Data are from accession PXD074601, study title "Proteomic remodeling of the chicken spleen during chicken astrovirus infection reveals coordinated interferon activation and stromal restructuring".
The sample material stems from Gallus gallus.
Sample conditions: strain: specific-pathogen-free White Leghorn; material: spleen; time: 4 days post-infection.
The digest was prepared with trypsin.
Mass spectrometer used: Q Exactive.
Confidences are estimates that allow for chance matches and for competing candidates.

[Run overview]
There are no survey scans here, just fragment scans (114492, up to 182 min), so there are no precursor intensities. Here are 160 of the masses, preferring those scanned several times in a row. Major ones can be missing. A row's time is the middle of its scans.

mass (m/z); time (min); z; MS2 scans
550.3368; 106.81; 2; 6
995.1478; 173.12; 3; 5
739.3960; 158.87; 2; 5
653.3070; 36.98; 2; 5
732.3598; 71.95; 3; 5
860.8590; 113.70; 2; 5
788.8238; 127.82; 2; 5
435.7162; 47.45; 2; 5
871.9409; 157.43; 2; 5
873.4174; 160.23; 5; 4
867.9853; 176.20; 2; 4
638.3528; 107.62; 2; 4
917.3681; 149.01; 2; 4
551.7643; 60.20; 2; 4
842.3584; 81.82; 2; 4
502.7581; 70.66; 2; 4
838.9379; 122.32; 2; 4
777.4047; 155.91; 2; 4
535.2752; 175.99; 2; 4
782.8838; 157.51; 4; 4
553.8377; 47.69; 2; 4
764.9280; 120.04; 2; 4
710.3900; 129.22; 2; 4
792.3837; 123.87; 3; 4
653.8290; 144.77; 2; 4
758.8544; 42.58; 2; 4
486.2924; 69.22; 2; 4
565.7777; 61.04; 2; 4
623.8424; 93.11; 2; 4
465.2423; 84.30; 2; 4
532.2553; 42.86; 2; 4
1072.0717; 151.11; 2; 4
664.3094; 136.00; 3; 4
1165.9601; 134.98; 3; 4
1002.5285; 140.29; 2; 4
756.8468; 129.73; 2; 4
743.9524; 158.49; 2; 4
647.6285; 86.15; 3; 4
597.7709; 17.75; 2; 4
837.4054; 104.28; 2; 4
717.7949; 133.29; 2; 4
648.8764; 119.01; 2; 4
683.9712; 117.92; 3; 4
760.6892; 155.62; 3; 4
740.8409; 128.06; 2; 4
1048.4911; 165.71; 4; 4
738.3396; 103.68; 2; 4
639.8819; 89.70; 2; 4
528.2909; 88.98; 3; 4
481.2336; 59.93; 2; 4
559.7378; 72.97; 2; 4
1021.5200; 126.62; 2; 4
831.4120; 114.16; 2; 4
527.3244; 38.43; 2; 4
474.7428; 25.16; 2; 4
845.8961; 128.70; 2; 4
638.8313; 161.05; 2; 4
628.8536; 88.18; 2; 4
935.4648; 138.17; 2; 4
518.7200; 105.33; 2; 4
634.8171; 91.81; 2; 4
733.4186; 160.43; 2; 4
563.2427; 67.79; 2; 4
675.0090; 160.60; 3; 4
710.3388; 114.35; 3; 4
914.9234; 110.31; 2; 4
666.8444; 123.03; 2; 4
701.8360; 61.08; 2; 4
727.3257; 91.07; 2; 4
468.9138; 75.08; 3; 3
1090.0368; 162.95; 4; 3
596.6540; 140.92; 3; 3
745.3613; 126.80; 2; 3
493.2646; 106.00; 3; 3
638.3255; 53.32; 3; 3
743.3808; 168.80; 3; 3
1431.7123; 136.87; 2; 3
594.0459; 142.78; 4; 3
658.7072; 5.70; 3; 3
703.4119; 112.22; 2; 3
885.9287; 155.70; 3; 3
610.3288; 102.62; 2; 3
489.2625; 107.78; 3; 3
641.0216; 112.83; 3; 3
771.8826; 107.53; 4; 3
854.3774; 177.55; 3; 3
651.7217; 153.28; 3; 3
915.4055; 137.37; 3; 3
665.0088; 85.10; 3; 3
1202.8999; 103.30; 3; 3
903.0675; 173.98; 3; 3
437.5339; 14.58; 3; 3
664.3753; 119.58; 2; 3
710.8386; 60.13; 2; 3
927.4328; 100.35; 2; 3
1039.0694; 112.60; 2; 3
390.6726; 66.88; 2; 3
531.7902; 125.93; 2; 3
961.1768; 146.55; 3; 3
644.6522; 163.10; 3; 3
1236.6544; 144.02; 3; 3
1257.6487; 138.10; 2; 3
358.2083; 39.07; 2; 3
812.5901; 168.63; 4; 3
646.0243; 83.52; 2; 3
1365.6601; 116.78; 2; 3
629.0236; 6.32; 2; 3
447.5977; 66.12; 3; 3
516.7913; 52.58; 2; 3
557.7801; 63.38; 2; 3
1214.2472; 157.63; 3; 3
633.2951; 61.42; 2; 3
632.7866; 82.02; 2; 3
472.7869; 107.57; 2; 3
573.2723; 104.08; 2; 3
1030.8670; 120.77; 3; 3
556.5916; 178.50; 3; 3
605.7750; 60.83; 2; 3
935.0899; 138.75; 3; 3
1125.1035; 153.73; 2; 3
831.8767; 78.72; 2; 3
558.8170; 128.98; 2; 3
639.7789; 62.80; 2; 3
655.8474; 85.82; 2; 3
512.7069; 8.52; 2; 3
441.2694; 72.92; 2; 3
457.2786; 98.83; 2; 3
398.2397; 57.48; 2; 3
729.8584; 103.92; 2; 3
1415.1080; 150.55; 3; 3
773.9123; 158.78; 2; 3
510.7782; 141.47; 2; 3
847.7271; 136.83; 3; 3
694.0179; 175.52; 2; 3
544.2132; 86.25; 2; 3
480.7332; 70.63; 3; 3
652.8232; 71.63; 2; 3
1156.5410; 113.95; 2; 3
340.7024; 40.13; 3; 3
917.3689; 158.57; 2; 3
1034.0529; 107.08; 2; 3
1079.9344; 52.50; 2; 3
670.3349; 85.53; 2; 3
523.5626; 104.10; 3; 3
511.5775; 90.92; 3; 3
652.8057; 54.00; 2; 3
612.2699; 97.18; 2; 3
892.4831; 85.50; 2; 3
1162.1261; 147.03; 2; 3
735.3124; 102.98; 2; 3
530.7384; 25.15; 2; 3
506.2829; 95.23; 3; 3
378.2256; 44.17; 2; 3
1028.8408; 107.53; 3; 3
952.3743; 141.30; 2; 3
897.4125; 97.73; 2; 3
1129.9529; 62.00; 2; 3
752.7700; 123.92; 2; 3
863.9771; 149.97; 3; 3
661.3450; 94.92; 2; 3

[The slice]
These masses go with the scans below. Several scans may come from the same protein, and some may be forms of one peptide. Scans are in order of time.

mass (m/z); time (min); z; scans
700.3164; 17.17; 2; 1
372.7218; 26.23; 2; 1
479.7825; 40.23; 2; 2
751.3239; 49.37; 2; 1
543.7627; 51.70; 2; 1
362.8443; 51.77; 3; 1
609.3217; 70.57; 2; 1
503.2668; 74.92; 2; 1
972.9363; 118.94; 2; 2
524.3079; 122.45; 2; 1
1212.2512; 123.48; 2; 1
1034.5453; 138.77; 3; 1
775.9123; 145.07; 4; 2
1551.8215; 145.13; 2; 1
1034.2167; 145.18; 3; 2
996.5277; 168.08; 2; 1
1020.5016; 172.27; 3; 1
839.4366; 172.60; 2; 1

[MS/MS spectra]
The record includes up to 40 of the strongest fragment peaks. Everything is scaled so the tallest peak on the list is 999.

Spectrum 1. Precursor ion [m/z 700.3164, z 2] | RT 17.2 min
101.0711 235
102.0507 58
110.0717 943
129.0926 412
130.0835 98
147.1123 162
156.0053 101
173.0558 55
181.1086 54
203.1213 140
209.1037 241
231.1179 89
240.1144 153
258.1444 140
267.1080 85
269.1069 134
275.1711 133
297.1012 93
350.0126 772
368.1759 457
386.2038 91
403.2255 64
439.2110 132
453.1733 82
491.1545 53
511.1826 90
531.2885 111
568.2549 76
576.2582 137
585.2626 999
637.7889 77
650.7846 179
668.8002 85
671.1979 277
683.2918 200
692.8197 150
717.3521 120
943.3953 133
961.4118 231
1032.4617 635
Identified fragments: 101.0711 imm. Q, 110.0717 imm. H, 147.1123 y1, 173.0558 int. DG, 181.1086 int. HA-28, 203.1213 a2, 209.1037 int. HA, 231.1179 b2, 258.1444 y2-17, 269.1069 int. MH, 275.1711 y2, 368.1759 b3, 386.2038 y3-17, 403.2255 y3, 439.2110 b4, 453.1733 int. HAED, 531.2885 y4, 568.2549 b5, 576.2582 y10-18^2+, 585.2626 y10^2+, 650.7846 y11^2+, 683.2918 b6, 717.3521 y6, 961.4118 y8, 1032.4617 y9
Rank 1: VMHAEDGEQQQK
Confidence: near certain
Source protein: Aquaporin (AQP12A, A0A8V0ZUB8)

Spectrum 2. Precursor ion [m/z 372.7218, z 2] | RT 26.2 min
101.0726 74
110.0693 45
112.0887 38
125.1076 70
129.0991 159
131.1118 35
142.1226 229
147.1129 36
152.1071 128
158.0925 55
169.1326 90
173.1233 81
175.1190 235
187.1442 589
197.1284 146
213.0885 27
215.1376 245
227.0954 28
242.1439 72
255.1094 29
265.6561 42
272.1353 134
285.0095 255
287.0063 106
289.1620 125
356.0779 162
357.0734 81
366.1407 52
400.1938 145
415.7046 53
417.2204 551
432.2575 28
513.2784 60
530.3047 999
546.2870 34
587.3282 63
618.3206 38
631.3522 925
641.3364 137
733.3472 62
Identified fragments: -
Rank 1: not identified

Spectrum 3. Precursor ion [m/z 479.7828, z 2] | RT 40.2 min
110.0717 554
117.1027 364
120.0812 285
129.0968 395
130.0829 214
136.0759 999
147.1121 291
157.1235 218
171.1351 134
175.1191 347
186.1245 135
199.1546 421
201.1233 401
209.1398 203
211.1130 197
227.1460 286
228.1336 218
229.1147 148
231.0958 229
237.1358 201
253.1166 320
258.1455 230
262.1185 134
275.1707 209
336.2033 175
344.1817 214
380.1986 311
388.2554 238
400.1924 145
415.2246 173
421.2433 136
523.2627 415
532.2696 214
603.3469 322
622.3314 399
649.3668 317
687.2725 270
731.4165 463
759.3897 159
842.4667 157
Identified fragments: 147.1121 y1, 228.1336 b2, 258.1455 y2-17, 275.1707 y2, 388.2554 y3, 421.2433 y7-18^2+, 842.4667 y7-17
Rank 1: VQTEILQK
Confidence: near certain
Source protein: EBNA1 binding protein 2 (EBNA1BP2, A0A8V0ZNT5)
Further peaks fit a co-eluting peptide: VVHVSGFGR, charge 2, m/z 479.27; its peaks: 175.1191 y1, 336.2033 b3, 523.2627 y5, 622.3314 y6, 759.3897 y7

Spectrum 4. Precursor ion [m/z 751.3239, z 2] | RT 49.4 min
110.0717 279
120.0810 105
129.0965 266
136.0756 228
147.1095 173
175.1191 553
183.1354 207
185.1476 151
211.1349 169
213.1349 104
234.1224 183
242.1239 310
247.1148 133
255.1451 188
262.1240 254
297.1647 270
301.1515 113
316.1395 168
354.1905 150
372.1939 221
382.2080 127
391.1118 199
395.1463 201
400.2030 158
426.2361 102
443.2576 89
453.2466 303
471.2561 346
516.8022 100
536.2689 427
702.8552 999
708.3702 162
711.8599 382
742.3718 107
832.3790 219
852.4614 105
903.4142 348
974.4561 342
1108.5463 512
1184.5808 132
Identified fragments: -
Rank 1: not identified

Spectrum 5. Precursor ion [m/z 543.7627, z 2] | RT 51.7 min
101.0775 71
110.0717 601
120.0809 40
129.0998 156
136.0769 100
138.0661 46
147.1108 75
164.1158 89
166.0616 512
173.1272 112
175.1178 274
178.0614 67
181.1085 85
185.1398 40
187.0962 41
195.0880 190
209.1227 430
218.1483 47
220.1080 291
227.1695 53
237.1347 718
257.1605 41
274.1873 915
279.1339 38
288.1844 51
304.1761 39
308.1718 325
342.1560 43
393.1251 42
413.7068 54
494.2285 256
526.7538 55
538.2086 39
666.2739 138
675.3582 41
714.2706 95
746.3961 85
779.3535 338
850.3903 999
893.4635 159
Identified fragments: 110.0717 imm. H, 175.1178 y1, 237.1347 b2, 257.1605 y2-17, 274.1873 y2, 308.1718 b3, 494.2285 y8^2+, 538.2086 y4, 666.2739 y5, 779.3535 y6, 850.3903 y7
Rank 1: VHAIQC[Methylthio]DVR
Confidence: near certain
Source protein: 2,4-dienoyl-CoA reductase [(3E)-enoyl-CoA-producing], mitochondrial (DECR1, A0A8V0YG03)

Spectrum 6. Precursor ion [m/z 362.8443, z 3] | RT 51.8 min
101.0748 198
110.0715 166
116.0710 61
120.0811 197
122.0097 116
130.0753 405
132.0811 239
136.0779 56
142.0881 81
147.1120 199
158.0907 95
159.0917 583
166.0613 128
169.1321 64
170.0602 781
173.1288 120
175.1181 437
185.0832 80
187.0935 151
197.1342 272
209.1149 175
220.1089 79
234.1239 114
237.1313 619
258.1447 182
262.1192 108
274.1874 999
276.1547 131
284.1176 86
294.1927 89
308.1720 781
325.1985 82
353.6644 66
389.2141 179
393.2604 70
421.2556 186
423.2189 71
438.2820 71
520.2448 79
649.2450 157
The same neutral mass as scan 5, at another charge and at about the same time. Shared peaks include scan 5's b2, b3, y1 and y2.
Identified fragments: 110.0715 imm. H, 158.0907 y1-17, 175.1181 y1, 237.1313 b2, 274.1874 y2, 308.1720 b3, 389.2141 y3, 393.2604 a4, 421.2556 b4, 649.2450 y5-17
Rank 1: VHAIQC[Methylthio]DVR
Confidence: near certain
Source protein: 2,4-dienoyl-CoA reductase [(3E)-enoyl-CoA-producing], mitochondrial (DECR1, A0A8V0YG03)

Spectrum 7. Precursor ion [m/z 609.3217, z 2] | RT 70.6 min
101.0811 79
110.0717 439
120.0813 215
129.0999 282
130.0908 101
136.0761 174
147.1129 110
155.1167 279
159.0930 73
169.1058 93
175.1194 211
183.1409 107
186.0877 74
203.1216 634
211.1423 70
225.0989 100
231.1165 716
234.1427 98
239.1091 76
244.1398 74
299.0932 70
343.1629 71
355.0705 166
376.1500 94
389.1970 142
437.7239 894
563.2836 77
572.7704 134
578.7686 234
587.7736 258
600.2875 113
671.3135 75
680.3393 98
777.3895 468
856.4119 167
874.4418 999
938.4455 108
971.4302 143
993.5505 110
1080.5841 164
Identified fragments: 120.0813 imm. F, 147.1129 y1, 186.0877 int. QG, 203.1216 a2, 211.1423 int. LP, 231.1165 b2, 389.1970 y7^2+, 437.7239 y8^2+, 671.3135 int. PPNSFQ, 680.3393 y6, 777.3895 y7, 874.4418 y8
Rank 1: VMLPPNSFQGK
Confidence: near certain
Source protein: 2,4-dienoyl-CoA reductase [(3E)-enoyl-CoA-producing], mitochondrial (DECR1, A0A8V0YG03)

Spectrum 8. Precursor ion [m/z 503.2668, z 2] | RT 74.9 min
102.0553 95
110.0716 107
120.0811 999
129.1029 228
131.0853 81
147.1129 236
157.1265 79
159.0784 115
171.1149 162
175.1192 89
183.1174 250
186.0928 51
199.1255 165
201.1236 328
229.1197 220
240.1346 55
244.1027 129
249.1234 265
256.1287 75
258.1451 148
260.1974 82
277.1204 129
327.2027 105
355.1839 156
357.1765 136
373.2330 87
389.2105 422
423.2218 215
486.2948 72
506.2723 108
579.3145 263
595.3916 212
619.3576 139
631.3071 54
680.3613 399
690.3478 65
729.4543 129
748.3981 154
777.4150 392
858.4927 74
Identified fragments: 102.0553 imm. E, 120.0811 imm. F, 129.1029 y1-18, 147.1129 y1, 159.0784 int. TG, 201.1236 a2, 229.1197 b2, 249.1234 int. FE-28, 256.1287 int. PTG, 258.1451 y2-18, 277.1204 int. FE, 389.2105 y7^2+, 423.2218 y3, 579.3145 y5, 631.3071 int. PTGVFE, 680.3613 y6, 777.4150 y7
Rank 1: LDPTGVFEK
Confidence: near certain
Source protein: 2,4-dienoyl-CoA reductase [(3E)-enoyl-CoA-producing], mitochondrial (DECR1, A0A8V0YG03)

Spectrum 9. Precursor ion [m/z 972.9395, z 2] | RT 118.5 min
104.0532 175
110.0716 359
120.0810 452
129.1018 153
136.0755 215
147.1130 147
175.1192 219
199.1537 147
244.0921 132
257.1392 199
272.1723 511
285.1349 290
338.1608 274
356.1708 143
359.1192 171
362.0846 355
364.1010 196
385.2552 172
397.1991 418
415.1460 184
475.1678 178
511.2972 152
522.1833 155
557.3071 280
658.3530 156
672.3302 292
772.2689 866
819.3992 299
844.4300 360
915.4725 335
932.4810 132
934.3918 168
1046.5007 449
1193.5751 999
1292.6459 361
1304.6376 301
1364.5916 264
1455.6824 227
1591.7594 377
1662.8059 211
Identified fragments: 104.0532 imm. M, 110.0716 imm. H, 120.0810 imm. F, 129.1018 y1-18, 136.0755 imm. Y, 147.1130 y1, 244.0921 int. GGE, 359.1192 int. DGGE, 511.2972 y4, 844.4300 y7, 915.4725 y8, 1046.5007 y9, 1193.5751 y10, 1292.6459 y11
Rank 1: MDGGEYVFMAGEFNHLK
Confidence: very likely
Source protein: 2,4-dienoyl-CoA reductase [(3E)-enoyl-CoA-producing], mitochondrial (DECR1, A0A8V0YG03)

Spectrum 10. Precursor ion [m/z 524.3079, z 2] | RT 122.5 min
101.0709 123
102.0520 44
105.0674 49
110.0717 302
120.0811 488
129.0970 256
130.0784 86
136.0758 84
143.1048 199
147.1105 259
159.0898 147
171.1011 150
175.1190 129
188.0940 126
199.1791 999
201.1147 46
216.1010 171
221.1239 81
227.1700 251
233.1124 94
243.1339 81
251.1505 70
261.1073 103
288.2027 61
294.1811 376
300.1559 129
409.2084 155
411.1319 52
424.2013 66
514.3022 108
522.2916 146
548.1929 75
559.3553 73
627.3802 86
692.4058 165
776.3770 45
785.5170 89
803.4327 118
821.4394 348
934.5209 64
Identified fragments: 120.0811 imm. F, 147.1105 y1, 199.1791 a2, 243.1339 int. IE, 294.1811 y2, 300.1559 int. IEG, 409.2084 y3, 522.2916 y4, 803.4327 y7-18, 821.4394 y7, 934.5209 y8
Rank 1: LIEGILDFK
Confidence: near certain
Source protein: Carnitine O-acetyltransferase (CRAT, A0A8V1AHE6)

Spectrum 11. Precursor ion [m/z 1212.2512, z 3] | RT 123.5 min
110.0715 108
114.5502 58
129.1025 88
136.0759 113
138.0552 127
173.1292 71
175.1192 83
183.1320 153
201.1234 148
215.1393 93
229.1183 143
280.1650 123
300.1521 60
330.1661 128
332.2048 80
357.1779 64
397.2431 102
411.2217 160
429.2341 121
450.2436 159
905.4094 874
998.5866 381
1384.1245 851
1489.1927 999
Identified fragments: 110.0715 imm. H, 175.1192 y1, 201.1234 a2, 215.1393 int. TL, 229.1183 b2, 300.1521 int. AVE, 330.1661 int. TLD, 411.2217 b4-18, 429.2341 b4, 450.2436 y3, 905.4094 y7, 1384.1245 y25^2+, 1489.1927 y27^2+
Rank 1: LDVTLDPIPNAVESVSHSDPNKDAVDPENDFQR picked at isotope +1
Confidence: toss-up
Source protein: EBNA1 binding protein 2 (EBNA1BP2, A0A8V0ZNT5), if the peptide is right

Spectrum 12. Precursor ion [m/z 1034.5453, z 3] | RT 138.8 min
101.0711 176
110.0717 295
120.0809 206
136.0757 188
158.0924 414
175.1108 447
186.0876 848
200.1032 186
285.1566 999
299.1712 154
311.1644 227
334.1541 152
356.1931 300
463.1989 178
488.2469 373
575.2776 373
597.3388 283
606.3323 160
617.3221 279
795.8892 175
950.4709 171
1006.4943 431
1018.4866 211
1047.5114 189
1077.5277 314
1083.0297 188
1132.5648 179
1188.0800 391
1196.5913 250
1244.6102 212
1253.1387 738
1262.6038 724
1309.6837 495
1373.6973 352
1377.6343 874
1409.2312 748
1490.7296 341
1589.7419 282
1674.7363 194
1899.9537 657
Identified fragments: 101.0711 imm. Q, 110.0717 imm. H, 120.0809 imm. F, 158.0924 a2, 186.0876 b2, 200.1032 int. AQ, 285.1566 b3, 299.1712 int. VAQ, 356.1931 b4, 488.2469 y4, 575.2776 y5, 597.3388 b6, 950.4709 y18^2+, 1006.4943 y9, 1047.5114 y20^2+, 1077.5277 y10, 1083.0297 y21^2+, 1132.5648 y22^2+, 1188.0800 y23-17^2+, 1196.5913 y23^2+, 1244.6102 y12-18, 1253.1387 y24^2+, 1262.6038 y12, 1309.6837 y25^2+, 1373.6973 y26^2+, 1377.6343 y13, 1409.2312 y27^2+, 1490.7296 y14, 1899.9537 y18
Rank 1: NAVAQLIQVAGHPNVVIN[Deamidated]NAAGNFISPSER
Confidence: very likely
Source protein: 2,4-dienoyl-CoA reductase [(3E)-enoyl-CoA-producing], mitochondrial (DECR1, A0A8V0YG03)

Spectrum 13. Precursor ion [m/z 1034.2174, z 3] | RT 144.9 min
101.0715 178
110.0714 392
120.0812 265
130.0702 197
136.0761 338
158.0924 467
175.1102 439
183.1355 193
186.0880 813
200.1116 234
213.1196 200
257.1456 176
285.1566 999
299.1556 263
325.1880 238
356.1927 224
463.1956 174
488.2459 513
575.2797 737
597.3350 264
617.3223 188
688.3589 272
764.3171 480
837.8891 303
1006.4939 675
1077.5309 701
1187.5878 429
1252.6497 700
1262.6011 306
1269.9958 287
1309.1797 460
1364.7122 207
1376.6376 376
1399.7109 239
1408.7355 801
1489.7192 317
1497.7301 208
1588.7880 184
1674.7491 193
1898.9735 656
Against scan 12, the neutral mass is about 0.98 Da lighter. The peaks in common include that scan's b3, b4, b6, y4, y5, y9, y10 and y12. Moved by the same mass, divided by the ion's charge: scan 12's y13 to 1376.6376, y14 to 1489.7192, y18 to 1898.9735, y24^2+ to 1252.6497, y25^2+ to 1309.1797.
Identified fragments: 101.0715 imm. Q, 110.0714 imm. H, 120.0812 imm. F, 158.0924 a2, 186.0880 b2, 285.1566 b3, 356.1927 b4, 488.2459 y4, 575.2797 y5, 597.3350 b6, 688.3589 y6, 1006.4939 y9, 1077.5309 y10, 1187.5878 y23-17^2+, 1252.6497 y24^2+, 1262.6011 y12, 1309.1797 y25^2+, 1364.7122 y26-17^2+, 1376.6376 y13, 1399.7109 y27-18^2+, 1408.7355 y27^2+, 1489.7192 y14, 1588.7880 y15, 1898.9735 y18
Rank 1: NAVAQLIQVAGHPNVVINNAAGNFISPSER
Confidence: near certain
Source protein: 2,4-dienoyl-CoA reductase [(3E)-enoyl-CoA-producing], mitochondrial (DECR1, A0A8V0YG03)

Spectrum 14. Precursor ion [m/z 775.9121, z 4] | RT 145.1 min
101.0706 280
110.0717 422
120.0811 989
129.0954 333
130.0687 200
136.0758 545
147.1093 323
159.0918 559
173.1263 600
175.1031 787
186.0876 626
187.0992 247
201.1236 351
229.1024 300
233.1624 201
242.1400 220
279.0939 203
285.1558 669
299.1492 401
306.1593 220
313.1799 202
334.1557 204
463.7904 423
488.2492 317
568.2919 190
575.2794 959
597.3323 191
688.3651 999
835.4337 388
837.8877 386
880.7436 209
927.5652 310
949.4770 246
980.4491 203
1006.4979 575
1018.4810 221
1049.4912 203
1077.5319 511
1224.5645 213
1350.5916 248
The same neutral mass as scan 13, at another charge and at about the same time. The peaks in common include that scan's b2, b3, b6, y4, y5, y6, y9 and y10.
Identified fragments: 101.0706 imm. Q, 110.0717 imm. H, 120.0811 imm. F, 186.0876 b2, 201.1236 int. IS, 285.1558 b3, 488.2492 y4, 575.2794 y5, 597.3323 b6, 688.3651 y6, 835.4337 y7, 949.4770 y8, 1006.4979 y9, 1077.5319 y10
Rank 1: NAVAQLIQVAGHPNVVINNAAGNFISPSER
Confidence: very likely
Source protein: 2,4-dienoyl-CoA reductase [(3E)-enoyl-CoA-producing], mitochondrial (DECR1, A0A8V0YG03)

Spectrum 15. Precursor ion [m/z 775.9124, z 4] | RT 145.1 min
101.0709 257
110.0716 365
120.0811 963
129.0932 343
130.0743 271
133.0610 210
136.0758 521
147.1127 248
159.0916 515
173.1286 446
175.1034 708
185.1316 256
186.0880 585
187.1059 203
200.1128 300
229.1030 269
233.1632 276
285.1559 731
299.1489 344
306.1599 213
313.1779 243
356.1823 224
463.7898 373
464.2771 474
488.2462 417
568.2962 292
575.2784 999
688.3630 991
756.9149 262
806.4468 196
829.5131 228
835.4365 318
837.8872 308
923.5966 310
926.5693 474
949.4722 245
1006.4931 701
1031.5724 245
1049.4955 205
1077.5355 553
The same precursor as scan 14 and at about the same time. The peaks in common include that scan's b3, y4, y5, y6, y7, y8, y9 and y10.
Identified fragments: 101.0709 imm. Q, 110.0716 imm. H, 120.0811 imm. F, 186.0880 b2, 285.1559 b3, 488.2462 y4, 575.2784 y5, 688.3630 y6, 756.9149 b15^2+, 806.4468 b16^2+, 835.4365 y7, 949.4722 y8, 1006.4931 y9, 1077.5355 y10
Rank 1: NAVAQLIQVAGHPNVVINNAAGNFISPSER
Confidence: very likely
Source protein: 2,4-dienoyl-CoA reductase [(3E)-enoyl-CoA-producing], mitochondrial (DECR1, A0A8V0YG03)

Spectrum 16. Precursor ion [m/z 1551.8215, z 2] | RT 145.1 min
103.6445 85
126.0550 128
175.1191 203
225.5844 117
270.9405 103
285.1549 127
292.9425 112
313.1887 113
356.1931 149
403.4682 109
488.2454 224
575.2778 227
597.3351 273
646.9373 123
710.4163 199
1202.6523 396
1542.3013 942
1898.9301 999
Identified fragments: 175.1191 y1, 285.1549 b3, 313.1887 int. AQL, 356.1931 b4, 488.2454 y4, 575.2778 y5, 597.3351 b6, 710.4163 b7, 1202.6523 b12, 1542.3013 prec-17^2+
Rank 1: NAVAQLIQVAGHPNVVINNAAGNFISPSER picked at isotope +2
Confidence: very likely
Source protein: 2,4-dienoyl-CoA reductase [(3E)-enoyl-CoA-producing], mitochondrial (DECR1, A0A8V0YG03)

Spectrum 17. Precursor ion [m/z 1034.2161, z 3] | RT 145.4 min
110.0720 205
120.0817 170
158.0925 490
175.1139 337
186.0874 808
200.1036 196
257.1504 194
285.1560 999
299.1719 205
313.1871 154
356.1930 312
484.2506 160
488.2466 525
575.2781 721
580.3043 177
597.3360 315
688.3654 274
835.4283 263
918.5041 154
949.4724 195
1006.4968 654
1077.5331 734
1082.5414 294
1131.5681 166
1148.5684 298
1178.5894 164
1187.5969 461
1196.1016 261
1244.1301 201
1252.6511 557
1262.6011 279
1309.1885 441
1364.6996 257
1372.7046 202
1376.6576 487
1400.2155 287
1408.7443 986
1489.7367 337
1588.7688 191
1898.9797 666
The same precursor as scan 13 and at about the same time. The peaks in common include that scan's y10, y12, y13, y14, y18, y24^2+, y25^2+ and y27^2+.
Identified fragments: 110.0720 imm. H, 120.0817 imm. F, 158.0925 a2, 186.0874 b2, 200.1036 int. AQ, 285.1560 b3, 299.1719 int. VAQ, 313.1871 int. AQL, 356.1930 b4, 484.2506 b5, 488.2466 y4, 575.2781 y5, 580.3043 b6-17, 597.3360 b6, 688.3654 y6, 835.4283 y7, 949.4724 y8, 1006.4968 y9, 1077.5331 y10, 1082.5414 y21^2+, 1148.5684 y11, 1187.5969 y23-17^2+, 1196.1016 y23^2+, 1244.1301 y24-17^2+, 1252.6511 y24^2+, 1262.6011 y12, 1309.1885 y25^2+, 1364.6996 y26-17^2+, 1376.6576 y13, 1400.2155 y27-17^2+, 1408.7443 y27^2+, 1489.7367 y14, 1898.9797 y18
Rank 1: NAVAQLIQVAGHPNVVINNAAGNFISPSER
Confidence: near certain
Source protein: 2,4-dienoyl-CoA reductase [(3E)-enoyl-CoA-producing], mitochondrial (DECR1, A0A8V0YG03)

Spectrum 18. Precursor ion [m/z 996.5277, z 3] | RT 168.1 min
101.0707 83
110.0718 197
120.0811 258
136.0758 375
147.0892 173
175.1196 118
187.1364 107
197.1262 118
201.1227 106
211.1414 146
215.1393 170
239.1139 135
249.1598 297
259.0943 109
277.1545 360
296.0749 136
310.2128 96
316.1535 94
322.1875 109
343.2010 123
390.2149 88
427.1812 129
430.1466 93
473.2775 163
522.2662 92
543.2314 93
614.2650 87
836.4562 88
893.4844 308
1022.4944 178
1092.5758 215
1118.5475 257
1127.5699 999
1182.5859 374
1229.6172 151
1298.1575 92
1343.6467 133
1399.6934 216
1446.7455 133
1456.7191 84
Identified fragments: 101.0707 imm. Q, 110.0718 imm. H, 120.0811 imm. F, 136.0758 imm. Y, 175.1196 y1, 197.1262 int. LT-18, 201.1227 int. IS, 215.1393 int. LT, 239.1139 int. HT, 249.1598 a2, 259.0943 int. EE, 277.1545 b2, 322.1875 y2, 473.2775 b4-18, 522.2662 y4, 1022.4944 y17^2+, 1092.5758 y9, 1118.5475 y19-18^2+, 1127.5699 y19^2+, 1182.5859 y20-18^2+, 1229.6172 y10, 1343.6467 y11
Rank 1: YLLTLQPIISEEELNHTQELVAEFR picked at isotope +2
Confidence: very likely
Source protein: Carnitine O-acetyltransferase (CRAT, A0A8V1AHE6)

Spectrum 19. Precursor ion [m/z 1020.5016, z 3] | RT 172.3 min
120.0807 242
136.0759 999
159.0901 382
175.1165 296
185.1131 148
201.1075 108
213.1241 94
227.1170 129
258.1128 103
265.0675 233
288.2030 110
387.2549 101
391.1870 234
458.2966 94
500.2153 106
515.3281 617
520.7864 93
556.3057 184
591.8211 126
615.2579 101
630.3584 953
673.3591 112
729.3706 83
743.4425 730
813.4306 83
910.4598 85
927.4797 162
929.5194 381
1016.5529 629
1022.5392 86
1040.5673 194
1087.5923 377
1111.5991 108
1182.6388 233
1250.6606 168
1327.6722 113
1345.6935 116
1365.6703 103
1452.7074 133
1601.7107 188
Identified fragments: 136.0759 imm. Y, 159.0901 imm. W, 175.1165 y1, 288.2030 y2, 515.3281 y5, 630.3584 y6, 743.4425 y7, 813.4306 b8, 910.4598 b9-17, 927.4797 b9, 929.5194 y8, 1016.5529 y9, 1022.5392 b10-18, 1040.5673 b10, 1087.5923 y10, 1111.5991 b11, 1182.6388 b12, 1250.6606 y11, 1327.6722 b13-18, 1345.6935 b13, 1365.6703 y12, 1452.7074 y13, 1601.7107 y14
Rank 1: LGTVEEIANLAAYLC[Methylthio]SDYASWIN[Deamidated]GAVIR
Confidence: near certain
Source protein: 2,4-dienoyl-CoA reductase [(3E)-enoyl-CoA-producing], mitochondrial (DECR1, A0A8V0YG03)

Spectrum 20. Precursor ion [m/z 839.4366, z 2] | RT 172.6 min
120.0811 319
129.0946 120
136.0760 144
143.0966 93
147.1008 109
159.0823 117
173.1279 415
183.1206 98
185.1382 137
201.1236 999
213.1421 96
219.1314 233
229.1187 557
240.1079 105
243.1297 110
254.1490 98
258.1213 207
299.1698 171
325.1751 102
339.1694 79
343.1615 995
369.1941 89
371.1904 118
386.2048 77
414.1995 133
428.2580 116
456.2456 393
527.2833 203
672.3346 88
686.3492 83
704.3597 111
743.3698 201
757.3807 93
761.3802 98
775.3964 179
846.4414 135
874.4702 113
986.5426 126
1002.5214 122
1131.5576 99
Identified fragments: 120.0811 imm. F, 201.1236 a2, 219.1314 y2, 229.1187 b2, 299.1698 int. NLA, 343.1615 b3, 371.1904 int. IEQ, 386.2048 int. NLAS, 456.2456 b4, 527.2833 b5, 743.3698 b7-18, 761.3802 b7, 874.4702 b8, 1131.5576 b10
Rank 1: DINLASFIEQVAASLS
Confidence: near certain
Source protein: Pterin-4-alpha-carbinolamine dehydratase (PCBD1, O73930)

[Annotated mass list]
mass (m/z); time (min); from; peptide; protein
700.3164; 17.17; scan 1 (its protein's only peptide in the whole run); VMHAEDGEQQQK; AQP12A (rests on one peptide)
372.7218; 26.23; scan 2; not assigned; -
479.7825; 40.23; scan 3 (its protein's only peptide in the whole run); VQTEILQK; EBNA1BP2 (rests on one peptide)
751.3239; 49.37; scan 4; not assigned; -
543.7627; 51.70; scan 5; VHAIQC[Methylthio]DVR; DECR1
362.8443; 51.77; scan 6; VHAIQC[Methylthio]DVR; DECR1
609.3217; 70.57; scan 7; VMLPPNSFQGK; DECR1
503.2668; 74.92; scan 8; LDPTGVFEK; DECR1
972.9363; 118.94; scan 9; MDGGEYVFMAGEFNHLK; DECR1
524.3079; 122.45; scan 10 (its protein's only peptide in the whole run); LIEGILDFK; CRAT (rests on one peptide)
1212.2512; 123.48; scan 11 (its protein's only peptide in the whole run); LDVTLDPIPNAVESVSHSDPNKDAVDPENDFQR picked at isotope +1 (uncertain); EBNA1BP2, if the peptide is right (rests on one peptide)
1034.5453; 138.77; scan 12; NAVAQLIQVAGHPNVVIN[Deamidated]NAAGNFISPSER; DECR1
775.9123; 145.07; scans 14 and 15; NAVAQLIQVAGHPNVVINNAAGNFISPSER; DECR1
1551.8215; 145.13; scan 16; NAVAQLIQVAGHPNVVINNAAGNFISPSER picked at isotope +2; DECR1
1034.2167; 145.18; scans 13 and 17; NAVAQLIQVAGHPNVVINNAAGNFISPSER; DECR1
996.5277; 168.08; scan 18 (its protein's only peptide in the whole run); YLLTLQPIISEEELNHTQELVAEFR picked at isotope +2; CRAT (rests on one peptide)
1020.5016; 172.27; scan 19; LGTVEEIANLAAYLC[Methylthio]SDYASWIN[Deamidated]GAVIR; DECR1
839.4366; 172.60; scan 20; DINLASFIEQVAASLS; PCBD1

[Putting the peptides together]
- Scans 5, 6, 7, 8, 9, 12, 13, 14, 15, 16, 17 and 19: 6 peptides of 2,4-dienoyl-CoA reductase [(3E)-enoyl-CoA-producing], mitochondrial (DECR1, A0A8V0YG03). These scans cover residues 78-88, 139-147, 154-183, 280-288 and 299-343 of its 363 residues.
- Scans 10 and 18: 2 peptides of Carnitine O-acetyltransferase (CRAT, A0A8V1AHE6). These scans cover residues 128-152 and 220-228 of its 704 residues.